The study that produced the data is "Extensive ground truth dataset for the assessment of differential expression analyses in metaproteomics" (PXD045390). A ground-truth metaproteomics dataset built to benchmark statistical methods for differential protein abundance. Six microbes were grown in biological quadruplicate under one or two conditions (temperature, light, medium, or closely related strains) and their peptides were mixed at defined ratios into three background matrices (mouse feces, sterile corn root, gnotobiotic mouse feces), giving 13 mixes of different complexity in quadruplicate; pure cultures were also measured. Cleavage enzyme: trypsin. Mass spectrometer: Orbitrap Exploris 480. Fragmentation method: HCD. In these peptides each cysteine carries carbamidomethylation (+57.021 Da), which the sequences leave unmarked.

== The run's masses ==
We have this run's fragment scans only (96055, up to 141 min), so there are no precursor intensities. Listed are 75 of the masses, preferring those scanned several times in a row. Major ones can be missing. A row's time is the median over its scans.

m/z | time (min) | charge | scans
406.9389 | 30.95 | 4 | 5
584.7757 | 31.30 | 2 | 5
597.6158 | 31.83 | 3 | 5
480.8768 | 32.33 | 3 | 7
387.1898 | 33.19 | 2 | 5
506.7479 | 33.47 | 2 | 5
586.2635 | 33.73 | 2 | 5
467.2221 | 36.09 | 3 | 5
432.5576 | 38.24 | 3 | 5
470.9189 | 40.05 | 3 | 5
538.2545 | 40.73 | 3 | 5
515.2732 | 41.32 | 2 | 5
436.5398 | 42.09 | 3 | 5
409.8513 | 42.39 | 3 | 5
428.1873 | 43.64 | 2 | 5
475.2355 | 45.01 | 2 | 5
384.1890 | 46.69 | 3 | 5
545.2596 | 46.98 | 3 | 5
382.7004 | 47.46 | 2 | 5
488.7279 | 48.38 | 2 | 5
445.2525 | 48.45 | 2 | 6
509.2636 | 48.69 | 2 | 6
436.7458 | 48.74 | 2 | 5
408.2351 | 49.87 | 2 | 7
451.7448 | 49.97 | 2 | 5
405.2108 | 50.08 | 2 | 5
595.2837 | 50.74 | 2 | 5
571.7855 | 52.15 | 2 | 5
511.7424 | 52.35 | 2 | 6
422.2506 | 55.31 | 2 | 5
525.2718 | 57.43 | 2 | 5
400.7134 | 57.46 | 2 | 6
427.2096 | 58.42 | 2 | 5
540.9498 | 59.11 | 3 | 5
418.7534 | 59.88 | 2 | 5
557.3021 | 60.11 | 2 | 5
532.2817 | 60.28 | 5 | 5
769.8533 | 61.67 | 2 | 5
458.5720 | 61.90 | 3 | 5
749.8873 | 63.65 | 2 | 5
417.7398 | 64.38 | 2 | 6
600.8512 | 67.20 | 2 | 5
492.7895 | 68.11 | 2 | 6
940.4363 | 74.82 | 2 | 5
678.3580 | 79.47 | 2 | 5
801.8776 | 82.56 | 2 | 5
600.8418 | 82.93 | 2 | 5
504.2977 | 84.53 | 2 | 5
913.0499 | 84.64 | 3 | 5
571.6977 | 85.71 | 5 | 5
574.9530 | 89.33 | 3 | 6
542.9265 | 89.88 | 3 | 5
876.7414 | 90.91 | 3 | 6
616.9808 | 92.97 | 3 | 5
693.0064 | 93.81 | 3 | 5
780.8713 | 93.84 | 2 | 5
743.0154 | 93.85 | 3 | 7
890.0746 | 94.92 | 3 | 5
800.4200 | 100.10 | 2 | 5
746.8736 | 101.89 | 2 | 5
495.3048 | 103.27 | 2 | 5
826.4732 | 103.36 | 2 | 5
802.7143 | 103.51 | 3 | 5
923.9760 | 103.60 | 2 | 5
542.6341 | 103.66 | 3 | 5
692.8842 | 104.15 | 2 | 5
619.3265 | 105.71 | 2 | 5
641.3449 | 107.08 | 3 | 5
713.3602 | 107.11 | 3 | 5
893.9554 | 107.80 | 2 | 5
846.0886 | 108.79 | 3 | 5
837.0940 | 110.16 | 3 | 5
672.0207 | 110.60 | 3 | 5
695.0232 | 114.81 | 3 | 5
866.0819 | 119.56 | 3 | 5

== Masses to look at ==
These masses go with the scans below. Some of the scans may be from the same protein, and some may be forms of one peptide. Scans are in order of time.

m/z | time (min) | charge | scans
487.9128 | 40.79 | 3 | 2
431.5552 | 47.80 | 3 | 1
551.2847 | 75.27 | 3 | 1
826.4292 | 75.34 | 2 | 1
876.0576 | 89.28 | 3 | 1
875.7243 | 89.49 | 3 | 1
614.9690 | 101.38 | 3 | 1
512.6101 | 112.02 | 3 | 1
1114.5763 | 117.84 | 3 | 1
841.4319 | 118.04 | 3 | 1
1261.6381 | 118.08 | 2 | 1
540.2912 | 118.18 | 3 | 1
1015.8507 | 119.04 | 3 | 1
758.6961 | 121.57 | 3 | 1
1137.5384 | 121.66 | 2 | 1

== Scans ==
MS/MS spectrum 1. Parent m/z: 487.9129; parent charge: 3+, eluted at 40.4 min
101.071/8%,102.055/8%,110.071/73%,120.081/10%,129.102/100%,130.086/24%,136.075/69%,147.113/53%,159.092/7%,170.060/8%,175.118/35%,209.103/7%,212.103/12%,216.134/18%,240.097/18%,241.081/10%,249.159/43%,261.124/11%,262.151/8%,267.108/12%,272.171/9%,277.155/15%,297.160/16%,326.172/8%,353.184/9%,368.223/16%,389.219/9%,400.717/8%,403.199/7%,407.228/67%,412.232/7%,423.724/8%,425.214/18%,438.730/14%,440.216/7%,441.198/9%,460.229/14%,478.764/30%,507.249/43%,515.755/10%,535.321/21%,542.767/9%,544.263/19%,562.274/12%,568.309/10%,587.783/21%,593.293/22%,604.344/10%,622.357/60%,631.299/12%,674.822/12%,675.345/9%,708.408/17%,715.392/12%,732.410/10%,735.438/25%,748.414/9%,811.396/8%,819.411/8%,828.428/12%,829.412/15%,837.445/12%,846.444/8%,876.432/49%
Sequence: LYTAHGGSLHYSR
Chance of being right: 99%
Peak assignments:
imm H 110.071
imm Y 136.075
y1+ 175.118
a2+ 249.159
y2+ 262.151
b2+ 277.155
y3+ 425.214
y9++ 507.249
y10++ 542.767
y4-H2O+ 544.263
y4+ 562.274
y11++ 593.293
y12++ 674.822
y7+ 819.411
y8+ 876.432

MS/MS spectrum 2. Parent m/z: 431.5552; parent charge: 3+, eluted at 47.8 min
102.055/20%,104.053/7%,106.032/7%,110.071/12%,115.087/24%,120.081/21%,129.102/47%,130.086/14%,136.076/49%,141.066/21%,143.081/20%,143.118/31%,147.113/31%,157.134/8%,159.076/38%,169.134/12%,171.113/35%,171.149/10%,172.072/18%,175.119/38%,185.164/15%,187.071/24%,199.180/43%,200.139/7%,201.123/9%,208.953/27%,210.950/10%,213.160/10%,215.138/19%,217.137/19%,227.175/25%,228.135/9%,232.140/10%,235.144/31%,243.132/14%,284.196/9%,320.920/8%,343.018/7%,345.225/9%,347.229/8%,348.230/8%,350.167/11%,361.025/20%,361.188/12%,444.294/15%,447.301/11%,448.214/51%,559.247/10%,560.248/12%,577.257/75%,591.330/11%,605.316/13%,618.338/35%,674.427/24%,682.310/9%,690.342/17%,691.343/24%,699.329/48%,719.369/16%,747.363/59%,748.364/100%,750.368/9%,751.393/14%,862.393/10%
Sequence: no confident match
Seems to contain ions of: LGIESADR (2+), giving b2+ 171.113, y1+ 175.119, b3+ 284.196, y4+ 448.214, y5+ 577.257, y6+ 690.342, y7+ 747.363

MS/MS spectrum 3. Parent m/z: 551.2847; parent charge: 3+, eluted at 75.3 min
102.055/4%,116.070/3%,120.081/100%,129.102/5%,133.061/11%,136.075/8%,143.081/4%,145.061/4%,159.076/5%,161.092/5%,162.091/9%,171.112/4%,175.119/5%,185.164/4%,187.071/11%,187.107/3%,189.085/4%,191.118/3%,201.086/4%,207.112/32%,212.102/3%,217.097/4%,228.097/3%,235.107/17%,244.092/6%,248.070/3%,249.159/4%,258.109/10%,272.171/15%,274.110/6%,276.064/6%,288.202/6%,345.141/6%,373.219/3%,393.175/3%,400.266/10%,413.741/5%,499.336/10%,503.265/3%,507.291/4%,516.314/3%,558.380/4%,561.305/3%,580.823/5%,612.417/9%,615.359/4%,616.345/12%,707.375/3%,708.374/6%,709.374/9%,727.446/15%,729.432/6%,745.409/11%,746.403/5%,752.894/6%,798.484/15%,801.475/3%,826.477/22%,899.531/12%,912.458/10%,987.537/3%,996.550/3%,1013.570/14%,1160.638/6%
Sequence: FSGEAFNTADIVKPR
Chance of being right: 99%
Peak assignments:
imm E 102.055
imm F 120.081
int(SG) 145.061
int(GE-CO) 159.076
y1+ 175.119
int(GE) 187.071
int(EA) 201.086
a2+ 207.112
b2-H2O+ 217.097
b2+ 235.107
int(GEA) 258.109
y2+ 272.171
int(SGEA) 345.141
y3+ 400.266
y4+ 499.336
y9++ 507.291
y10++ 580.823
y5+ 612.417
y11++ 616.345
y13++ 709.374
y6+ 727.446
y14++ 752.894
y7+ 798.484
y8+ 899.531
y9-NH3+ 996.550
y9+ 1013.570
y10+ 1160.638

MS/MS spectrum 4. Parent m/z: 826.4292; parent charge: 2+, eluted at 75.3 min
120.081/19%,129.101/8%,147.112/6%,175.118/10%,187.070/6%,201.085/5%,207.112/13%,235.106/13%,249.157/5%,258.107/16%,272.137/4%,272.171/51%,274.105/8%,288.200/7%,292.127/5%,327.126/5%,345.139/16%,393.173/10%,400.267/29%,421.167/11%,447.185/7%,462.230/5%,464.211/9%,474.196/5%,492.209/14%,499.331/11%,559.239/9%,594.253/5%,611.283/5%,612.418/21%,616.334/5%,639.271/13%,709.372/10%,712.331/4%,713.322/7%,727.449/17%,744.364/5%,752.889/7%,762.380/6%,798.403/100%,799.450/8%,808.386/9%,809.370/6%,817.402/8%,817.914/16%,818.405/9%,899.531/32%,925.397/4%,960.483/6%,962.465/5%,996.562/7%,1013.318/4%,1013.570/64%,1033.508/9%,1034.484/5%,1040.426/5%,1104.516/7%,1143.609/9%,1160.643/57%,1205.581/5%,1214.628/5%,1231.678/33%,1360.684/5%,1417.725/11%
The same neutral mass as scan 3, in a different charge state and at about the same time. The peaks in common include that scan's y5+, y6+, y8+, y9+, y10+, y11++, y13++ and y14++.
Sequence: FSGEAFNTADIVKPR
Chance of being right: 99%
Peak assignments:
imm F 120.081
y1+ 175.118
int(GE) 187.070
int(EA) 201.085
a2+ 207.112
b2+ 235.106
int(GEA) 258.107
y2+ 272.171
b3+ 292.127
int(SGEA) 345.139
a4+ 393.173
y3+ 400.267
b4+ 421.167
a5+ 464.211
b5-H2O+ 474.196
b5+ 492.209
y4+ 499.331
a6+ 611.283
y5+ 612.418
y11++ 616.334
b6+ 639.271
y13++ 709.372
y6+ 727.449
y14-NH3++ 744.364
y14++ 752.889
p-NH3++ 817.914
y8+ 899.531
b9+ 925.397
y9-NH3+ 996.562
y9+ 1013.570
b10+ 1040.426
y10-NH3+ 1143.609
y10+ 1160.643
y11+ 1231.678
y13+ 1417.725

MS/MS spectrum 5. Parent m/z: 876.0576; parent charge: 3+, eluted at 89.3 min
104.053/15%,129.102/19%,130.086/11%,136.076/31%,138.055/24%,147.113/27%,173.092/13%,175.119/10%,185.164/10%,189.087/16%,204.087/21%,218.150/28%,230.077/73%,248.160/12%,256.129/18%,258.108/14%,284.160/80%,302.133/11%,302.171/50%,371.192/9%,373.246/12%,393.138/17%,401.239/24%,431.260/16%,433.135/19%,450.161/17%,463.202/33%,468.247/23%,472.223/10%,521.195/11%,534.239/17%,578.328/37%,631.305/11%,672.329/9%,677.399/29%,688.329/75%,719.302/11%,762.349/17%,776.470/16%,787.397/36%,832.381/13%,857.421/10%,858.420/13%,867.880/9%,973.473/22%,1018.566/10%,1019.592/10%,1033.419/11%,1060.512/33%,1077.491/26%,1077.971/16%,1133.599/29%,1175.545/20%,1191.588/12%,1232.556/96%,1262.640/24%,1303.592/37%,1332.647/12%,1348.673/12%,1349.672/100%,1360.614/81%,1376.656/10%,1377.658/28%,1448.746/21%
Sequence: MPGSVTDEESPFNECAHAYLAATK selected as M+1
Chance of being right: 50%
Runners-up: MPGSVTDEESPFN(deam)ECAHAYLAATK 10%; none of these 40%
A deamidated peptide is hard to tell from a heavier isotope of the unmodified one.
Peak assignments, assuming the first:
imm M 104.053
y1-H2O+ 129.102
y1-NH3+ 130.086
imm Y 136.076
y1+ 147.113
y2+ 248.160
y3-NH3+ 302.171
b5+ 472.223
b10+ 1033.419
y19++ 1077.491

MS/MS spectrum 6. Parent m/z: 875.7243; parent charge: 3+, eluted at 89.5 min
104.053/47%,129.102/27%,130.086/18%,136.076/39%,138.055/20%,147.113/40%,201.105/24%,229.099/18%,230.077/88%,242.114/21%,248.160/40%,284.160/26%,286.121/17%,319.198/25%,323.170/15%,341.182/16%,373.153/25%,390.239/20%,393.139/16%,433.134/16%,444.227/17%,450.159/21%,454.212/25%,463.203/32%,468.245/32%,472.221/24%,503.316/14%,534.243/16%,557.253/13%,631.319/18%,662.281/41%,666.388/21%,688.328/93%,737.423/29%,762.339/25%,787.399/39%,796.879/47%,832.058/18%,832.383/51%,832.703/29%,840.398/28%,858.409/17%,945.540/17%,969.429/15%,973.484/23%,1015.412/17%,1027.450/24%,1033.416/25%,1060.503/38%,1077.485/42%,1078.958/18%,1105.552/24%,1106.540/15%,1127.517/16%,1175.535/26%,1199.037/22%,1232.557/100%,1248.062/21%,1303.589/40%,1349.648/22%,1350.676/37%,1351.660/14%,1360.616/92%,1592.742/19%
Sequence: MPGSVTDEESPFNECAHAYLAATK
Chance of being right: 99%
Peak assignments:
imm M 104.053
y1-H2O+ 129.102
y1-NH3+ 130.086
imm Y 136.076
y1+ 147.113
a2+ 201.105
b2+ 229.099
int(PGS) 242.114
y2+ 248.160
b3+ 286.121
y3+ 319.198
int(PGSV) 341.182
b4+ 373.153
y4+ 390.239
a5+ 444.227
b5-H2O+ 454.212
b5+ 472.221
y5+ 503.316
int(PGSVTD) 557.253
y6+ 666.388
y7+ 737.423
y14++ 796.879
y15++ 840.398
y17++ 969.429
b10-H2O+ 1015.412
b10+ 1033.416
y19++ 1077.485
y10+ 1105.552
y22++ 1199.037
y14+ 1592.742

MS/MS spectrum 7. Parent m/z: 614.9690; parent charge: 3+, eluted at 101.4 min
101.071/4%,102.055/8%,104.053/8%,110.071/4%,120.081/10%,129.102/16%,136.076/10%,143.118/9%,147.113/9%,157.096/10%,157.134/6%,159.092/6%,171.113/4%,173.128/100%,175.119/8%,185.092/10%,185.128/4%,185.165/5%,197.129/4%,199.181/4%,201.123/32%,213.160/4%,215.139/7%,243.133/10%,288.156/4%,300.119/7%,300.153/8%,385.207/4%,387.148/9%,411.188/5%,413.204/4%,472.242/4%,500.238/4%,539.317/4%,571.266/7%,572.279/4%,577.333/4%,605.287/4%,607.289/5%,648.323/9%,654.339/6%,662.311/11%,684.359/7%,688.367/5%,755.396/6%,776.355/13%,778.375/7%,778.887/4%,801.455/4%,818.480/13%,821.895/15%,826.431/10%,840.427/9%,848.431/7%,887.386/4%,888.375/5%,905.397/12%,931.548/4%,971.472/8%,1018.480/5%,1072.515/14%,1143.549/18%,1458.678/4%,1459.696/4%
Sequence: SISPSDIATMWDTYKK
Chance of being right: 65%
Runners-up: SISPSDLATMWDTYKK 35%
The I/L forms fit the peaks equally well.
Peak assignments, assuming the first:
imm M 104.053
y1-H2O+ 129.102
imm Y 136.076
y1+ 147.113
int(SP-CO) 157.096
int(IA-CO) 157.134
imm W 159.092
a2+ 173.128
int(SP) 185.092
int(IA) 185.128
b2+ 201.123
b3+ 288.156
int(PSD) 300.119
b4+ 385.207
int(SPSD) 387.148
int(PSDI) 413.204
b5+ 472.242
y4+ 539.317
y9++ 572.279
y5+ 654.339
y13++ 778.375
y14++ 821.895
y6+ 840.427
y7+ 971.472
y8+ 1072.515
y9+ 1143.549
y12+ 1458.678
Likely interfering peptide: IEAGAELAALENGSDLDR (3+), giving y1+ 175.119, b2+ 243.133, y5+ 605.287, y6+ 662.311, b7+ 684.359, b8+ 755.396, y7+ 776.355, b9+ 826.431, y8+ 905.397, y9+ 1018.480

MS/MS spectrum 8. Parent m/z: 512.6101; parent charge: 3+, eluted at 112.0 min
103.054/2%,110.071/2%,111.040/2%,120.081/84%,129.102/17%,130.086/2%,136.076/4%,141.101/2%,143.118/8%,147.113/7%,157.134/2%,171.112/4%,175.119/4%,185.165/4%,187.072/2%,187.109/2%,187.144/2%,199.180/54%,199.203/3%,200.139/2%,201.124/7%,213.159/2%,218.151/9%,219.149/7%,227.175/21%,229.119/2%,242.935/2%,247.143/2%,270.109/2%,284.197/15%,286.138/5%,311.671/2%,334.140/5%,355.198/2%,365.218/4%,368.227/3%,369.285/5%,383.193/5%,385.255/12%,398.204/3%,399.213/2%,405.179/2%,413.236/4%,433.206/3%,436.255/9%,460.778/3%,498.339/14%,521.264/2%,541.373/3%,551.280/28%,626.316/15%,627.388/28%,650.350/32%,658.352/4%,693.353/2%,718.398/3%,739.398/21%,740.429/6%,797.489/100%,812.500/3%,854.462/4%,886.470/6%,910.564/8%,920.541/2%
Sequence: DLKGPDLFVDAFAK
Chance of being right: 99%
Peak assignments:
imm F 120.081
y1-H2O+ 129.102
y1-NH3+ 130.086
y1+ 147.113
y2-H2O+ 200.139
a2+ 201.124
y2+ 218.151
b2+ 229.119
b5-H2O++ 247.143
int(GPD) 270.109
int(VDA) 286.138
int(DAF) 334.140
y3+ 365.218
int(GPDL) 383.193
int(KGPD) 398.204
y7++ 399.213
int(DAFA) 405.179
int(FVDA) 433.206
y4+ 436.255
y5+ 551.280
b6+ 626.316
y6+ 650.350
b7+ 739.398
b8+ 886.470
Likely interfering peptide: LLGIEIPIR (2+), giving y1+ 175.119, b2+ 227.175, b3+ 284.197, y3+ 385.255, y4+ 498.339, y7+ 797.489

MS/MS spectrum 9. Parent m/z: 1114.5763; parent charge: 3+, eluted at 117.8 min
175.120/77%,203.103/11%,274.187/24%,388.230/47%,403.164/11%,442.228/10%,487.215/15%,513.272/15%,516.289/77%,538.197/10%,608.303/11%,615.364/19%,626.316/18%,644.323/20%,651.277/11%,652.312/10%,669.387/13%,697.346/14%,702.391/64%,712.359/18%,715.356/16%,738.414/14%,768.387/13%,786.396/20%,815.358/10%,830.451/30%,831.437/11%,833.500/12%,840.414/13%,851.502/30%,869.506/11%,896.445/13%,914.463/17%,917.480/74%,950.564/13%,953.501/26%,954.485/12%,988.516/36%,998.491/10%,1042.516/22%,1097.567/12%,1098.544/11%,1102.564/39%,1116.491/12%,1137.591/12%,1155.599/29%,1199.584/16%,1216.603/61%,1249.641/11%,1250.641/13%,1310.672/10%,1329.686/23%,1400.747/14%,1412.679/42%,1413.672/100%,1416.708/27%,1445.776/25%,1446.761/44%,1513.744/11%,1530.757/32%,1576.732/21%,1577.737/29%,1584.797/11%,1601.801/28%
Sequence: unidentified

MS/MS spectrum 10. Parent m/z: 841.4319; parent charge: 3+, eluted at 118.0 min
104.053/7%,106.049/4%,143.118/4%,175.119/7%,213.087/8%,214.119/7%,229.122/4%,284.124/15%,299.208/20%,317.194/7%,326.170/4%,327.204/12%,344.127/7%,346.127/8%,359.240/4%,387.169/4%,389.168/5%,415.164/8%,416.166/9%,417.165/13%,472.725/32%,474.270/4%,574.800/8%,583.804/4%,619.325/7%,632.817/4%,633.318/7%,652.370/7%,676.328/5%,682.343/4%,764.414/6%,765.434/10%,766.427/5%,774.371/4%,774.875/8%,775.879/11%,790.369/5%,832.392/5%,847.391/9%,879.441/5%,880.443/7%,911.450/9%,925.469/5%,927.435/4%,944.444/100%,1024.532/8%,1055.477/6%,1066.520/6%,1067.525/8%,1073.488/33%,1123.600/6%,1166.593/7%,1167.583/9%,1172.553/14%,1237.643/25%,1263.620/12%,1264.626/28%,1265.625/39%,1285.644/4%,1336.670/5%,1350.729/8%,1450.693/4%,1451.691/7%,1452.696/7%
Sequence: VGGIPEVLGADSAALVEPGNSDDLAR
Chance of being right: 99%
Peak assignments:
y1+ 175.119
b3+ 214.119
y4-NH3++ 229.122
int(EPG) 284.124
a4+ 299.208
int(PEV) 326.170
b4+ 327.204
y3+ 359.240
y9++ 472.725
y4+ 474.270
b7+ 652.370
y6+ 676.328
y7+ 790.369
y8+ 847.391
y9+ 944.444
y10-H2O+ 1055.477
y10+ 1073.488
y11+ 1172.553
b14+ 1237.643
y12+ 1285.644
b15+ 1350.729

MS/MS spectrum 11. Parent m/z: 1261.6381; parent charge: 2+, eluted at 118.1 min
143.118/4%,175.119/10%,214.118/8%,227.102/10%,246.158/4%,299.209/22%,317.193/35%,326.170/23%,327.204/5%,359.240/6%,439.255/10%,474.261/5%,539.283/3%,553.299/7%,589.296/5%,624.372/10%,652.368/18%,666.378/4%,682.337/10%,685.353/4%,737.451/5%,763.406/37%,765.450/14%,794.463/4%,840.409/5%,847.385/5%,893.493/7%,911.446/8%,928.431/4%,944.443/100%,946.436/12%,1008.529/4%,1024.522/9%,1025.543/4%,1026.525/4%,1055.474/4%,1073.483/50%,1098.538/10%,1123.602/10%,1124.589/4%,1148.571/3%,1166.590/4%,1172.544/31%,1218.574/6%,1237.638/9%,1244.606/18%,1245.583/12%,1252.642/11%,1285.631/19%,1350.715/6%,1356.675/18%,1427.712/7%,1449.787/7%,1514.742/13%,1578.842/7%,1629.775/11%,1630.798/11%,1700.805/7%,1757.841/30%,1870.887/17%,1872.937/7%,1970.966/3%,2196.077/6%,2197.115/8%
The same neutral mass as scan 10, in a different charge state and at about the same time. Recurring here: that scan's y1+, y3+, y4+, y8+, y9+, y10+, y11+ and y12+.
Sequence: VGGIPEVLGADSAALVEPGNSDDLAR
Chance of being right: 99%
Peak assignments:
y1+ 175.119
b3+ 214.118
int(PE) 227.102
y2+ 246.158
a4+ 299.209
int(PEV) 326.170
b4+ 327.204
y3+ 359.240
int(IPEV) 439.255
y4+ 474.261
b6+ 553.299
y5+ 589.296
a7+ 624.372
b7+ 652.368
a8+ 737.451
b8+ 765.450
y8+ 847.385
b10+ 893.493
y9+ 944.443
b11+ 1008.529
y10-H2O+ 1055.474
y10+ 1073.483
y22++ 1098.538
b13+ 1166.590
y11+ 1172.544
b14+ 1237.638
p-H2O++ 1252.642
y12+ 1285.631
b15+ 1350.715
y13+ 1356.675
y14+ 1427.712
b16+ 1449.787
y15+ 1514.742
b17+ 1578.842
y16+ 1629.775
y17+ 1700.805
y18+ 1757.841
y19+ 1870.887
y22+ 2196.077

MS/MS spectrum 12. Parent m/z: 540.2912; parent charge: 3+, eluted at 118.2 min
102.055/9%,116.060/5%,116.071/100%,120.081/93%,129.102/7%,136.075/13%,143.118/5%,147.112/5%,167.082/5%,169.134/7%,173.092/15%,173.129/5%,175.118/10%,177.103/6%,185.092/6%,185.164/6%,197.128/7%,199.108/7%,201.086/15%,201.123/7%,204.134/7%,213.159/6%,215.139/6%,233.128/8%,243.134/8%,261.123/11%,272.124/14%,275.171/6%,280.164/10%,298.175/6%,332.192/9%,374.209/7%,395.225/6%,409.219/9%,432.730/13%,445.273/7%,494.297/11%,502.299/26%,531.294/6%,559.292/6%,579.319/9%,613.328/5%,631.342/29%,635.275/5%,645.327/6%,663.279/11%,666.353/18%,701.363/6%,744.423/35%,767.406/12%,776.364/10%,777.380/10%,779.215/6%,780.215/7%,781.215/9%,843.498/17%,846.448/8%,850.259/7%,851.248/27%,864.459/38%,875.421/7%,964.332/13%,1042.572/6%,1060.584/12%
Sequence: AEAMPYIVLEGLGAGK
Chance of being right: 99%
Peak assignments:
imm E 102.055
y1-H2O+ 129.102
imm Y 136.075
y1+ 147.112
a2+ 173.092
b2+ 201.086
y2+ 204.134
b3+ 272.124
y3+ 275.171
y4+ 332.192
int(PYI) 374.209
y5+ 445.273
y6+ 502.299
y7-H2O+ 613.328
y7+ 631.342
b6+ 663.279
y8+ 744.423
b7+ 776.364
y9+ 843.498
b8+ 875.421

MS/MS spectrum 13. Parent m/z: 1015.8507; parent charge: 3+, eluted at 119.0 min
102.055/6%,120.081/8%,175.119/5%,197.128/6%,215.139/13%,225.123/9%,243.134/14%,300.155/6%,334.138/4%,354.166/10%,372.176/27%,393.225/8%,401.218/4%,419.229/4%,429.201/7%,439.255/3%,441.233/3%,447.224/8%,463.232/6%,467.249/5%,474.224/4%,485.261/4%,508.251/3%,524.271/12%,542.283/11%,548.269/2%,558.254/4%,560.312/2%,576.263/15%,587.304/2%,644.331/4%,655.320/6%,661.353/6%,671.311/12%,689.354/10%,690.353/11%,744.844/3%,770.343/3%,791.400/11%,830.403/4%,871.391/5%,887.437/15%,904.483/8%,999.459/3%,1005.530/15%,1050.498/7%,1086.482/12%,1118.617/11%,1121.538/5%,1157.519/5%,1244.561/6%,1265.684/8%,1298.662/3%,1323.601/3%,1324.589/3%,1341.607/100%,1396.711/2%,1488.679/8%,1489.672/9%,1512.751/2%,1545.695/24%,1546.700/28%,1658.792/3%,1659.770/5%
Sequence: unknown
Seems to contain ions of: EIEIGFPSASQTDFDFAR (2+), giving y1+ 175.119, b2+ 243.134, b3+ 372.176, y3+ 393.225, b4+ 485.261, y4+ 508.251, b5+ 542.283, y5+ 655.320, b6+ 689.354, y6+ 770.343, y7+ 871.391, y8+ 999.459, y9+ 1086.482, y10+ 1157.519, y11+ 1244.561, y12+ 1341.607, y13+ 1488.679, y14+ 1545.695

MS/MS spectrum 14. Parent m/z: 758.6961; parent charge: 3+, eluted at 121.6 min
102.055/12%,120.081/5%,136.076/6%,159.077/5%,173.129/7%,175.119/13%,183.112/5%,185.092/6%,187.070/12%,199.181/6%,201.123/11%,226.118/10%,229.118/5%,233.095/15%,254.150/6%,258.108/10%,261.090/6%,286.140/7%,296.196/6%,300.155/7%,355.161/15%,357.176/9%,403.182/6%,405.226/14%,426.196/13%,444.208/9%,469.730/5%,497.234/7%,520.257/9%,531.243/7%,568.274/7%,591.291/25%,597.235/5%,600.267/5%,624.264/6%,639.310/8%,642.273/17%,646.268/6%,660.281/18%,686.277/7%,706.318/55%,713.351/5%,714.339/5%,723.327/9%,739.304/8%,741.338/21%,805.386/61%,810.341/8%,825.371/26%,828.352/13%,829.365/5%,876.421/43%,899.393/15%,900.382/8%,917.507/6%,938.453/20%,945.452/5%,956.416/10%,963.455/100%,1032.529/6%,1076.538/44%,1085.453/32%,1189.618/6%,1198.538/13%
Sequence: EMPQEAAAAGEIISAVDADMVR
Chance of being right: 99%
Peak assignments:
a1+ 102.055
int(SA) 159.077
int(IS-CO) 173.129
y1+ 175.119
int(IS-H2O) 183.112
int(GE) 187.070
int(IS) 201.123
int(PQ) 226.118
a2+ 233.095
int(QE) 258.108
b2+ 261.090
int(AVD) 286.140
int(GEI) 300.155
int(PQE) 355.161
int(AVDA) 357.176
y3+ 405.226
int(PQEA) 426.196
int(PQEAA) 497.234
y4+ 520.257
int(PQEAAA) 568.274
y5+ 591.291
b5-H2O+ 597.235
b6+ 686.277
y6+ 706.318
b7-H2O+ 739.304
y7+ 805.386
b8-H2O+ 810.341
b8+ 828.352
y8+ 876.421
b9+ 899.393
y9-H2O+ 945.452
b10+ 956.416
y9+ 963.455
y10+ 1076.538
b11+ 1085.453
y11+ 1189.618
b12+ 1198.538

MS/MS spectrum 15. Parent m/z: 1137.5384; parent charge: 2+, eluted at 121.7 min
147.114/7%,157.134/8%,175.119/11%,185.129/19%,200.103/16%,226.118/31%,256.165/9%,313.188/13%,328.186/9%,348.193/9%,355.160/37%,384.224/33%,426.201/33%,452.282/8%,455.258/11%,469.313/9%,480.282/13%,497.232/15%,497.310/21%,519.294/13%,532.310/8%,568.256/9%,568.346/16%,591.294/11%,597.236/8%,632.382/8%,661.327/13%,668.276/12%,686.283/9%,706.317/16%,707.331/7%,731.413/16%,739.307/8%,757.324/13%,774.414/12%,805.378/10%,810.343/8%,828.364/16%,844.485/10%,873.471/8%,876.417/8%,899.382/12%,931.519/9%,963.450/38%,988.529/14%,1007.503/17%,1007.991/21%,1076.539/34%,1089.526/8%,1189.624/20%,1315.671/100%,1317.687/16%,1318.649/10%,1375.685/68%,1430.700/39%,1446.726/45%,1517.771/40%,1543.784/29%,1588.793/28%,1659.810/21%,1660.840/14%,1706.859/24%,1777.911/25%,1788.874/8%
The same neutral mass as scan 14, in a different charge state and at about the same time. Recurring here: that scan's y1+, y5+, y6+, y7+, y8+, y9+, y10+ and y11+.
Sequence: EMPQEAAAAGEIISAVDADMVR
Chance of being right: 99%
Peak assignments:
y1+ 175.119
int(AAG) 200.103
int(PQE) 355.160
int(PQEA) 426.201
int(PQEAA) 497.232
y5+ 591.294
b5-H2O+ 597.236
b6-H2O+ 668.276
b6+ 686.283
y6+ 706.317
b7-H2O+ 739.307
b7+ 757.324
y7+ 805.378
b8-H2O+ 810.343
b8+ 828.364
y8+ 876.417
b9+ 899.382
y9+ 963.450
y20++ 1007.503
y10+ 1076.539
y11+ 1189.624
y12+ 1318.649
y13+ 1375.685
y14+ 1446.726
y15+ 1517.771
y16+ 1588.793
y17+ 1659.810
y18+ 1788.874

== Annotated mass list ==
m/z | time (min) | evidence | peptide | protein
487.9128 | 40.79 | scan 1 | LYTAHGGSLHYSR | Glycosyltransferase (Q1MIQ3)
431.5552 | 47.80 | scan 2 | unknown | -
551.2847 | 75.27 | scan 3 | FSGEAFNTADIVKPR | Transmembrane protein (Q1MCE6)
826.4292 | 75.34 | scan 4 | FSGEAFNTADIVKPR | Transmembrane protein (Q1MCE6)
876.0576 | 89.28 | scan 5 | MPGSVTDEESPFNECAHAYLAATK selected as M+1 (only a guess) | Transmembrane protein (Q1MCE6), if the peptide is right
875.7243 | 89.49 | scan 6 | MPGSVTDEESPFNECAHAYLAATK | Transmembrane protein (Q1MCE6)
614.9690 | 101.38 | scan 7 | SISPSDIATMWDTYKK (I or L uncertain) | Glycosyltransferase (Q1MIQ3)
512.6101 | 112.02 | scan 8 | DLKGPDLFVDAFAK | Glycosyltransferase (Q1MIQ3)
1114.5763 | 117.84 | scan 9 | unknown | -
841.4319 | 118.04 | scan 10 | VGGIPEVLGADSAALVEPGNSDDLAR | Glycosyltransferase (Q1MIQ3)
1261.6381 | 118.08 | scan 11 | VGGIPEVLGADSAALVEPGNSDDLAR | Glycosyltransferase (Q1MIQ3)
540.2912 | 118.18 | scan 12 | AEAMPYIVLEGLGAGK | Glycosyltransferase (Q1MIQ3)
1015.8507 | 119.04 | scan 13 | unknown | -
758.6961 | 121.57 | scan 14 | EMPQEAAAAGEIISAVDADMVR | Transmembrane protein (Q1MCE6)
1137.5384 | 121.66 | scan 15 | EMPQEAAAAGEIISAVDADMVR | Transmembrane protein (Q1MCE6)

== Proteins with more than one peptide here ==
- Scans 1, 7, 8, 10, 11 and 12: 5 peptides of Glycosyltransferase (RL1662, Q1MIQ3, Rhizobium johnstonii). These scans cover residues 74-89, 126-138, 214-227, 287-302 and 309-334 of its 393 residues.
- Scans 3, 4, 6, 14 and 15: 3 peptides of Transmembrane protein (RL3895, Q1MCE6, Rhizobium johnstonii). These scans cover residues 94-117, 125-146 and 156-170 of its 210 residues. Scan 5 may belong here too.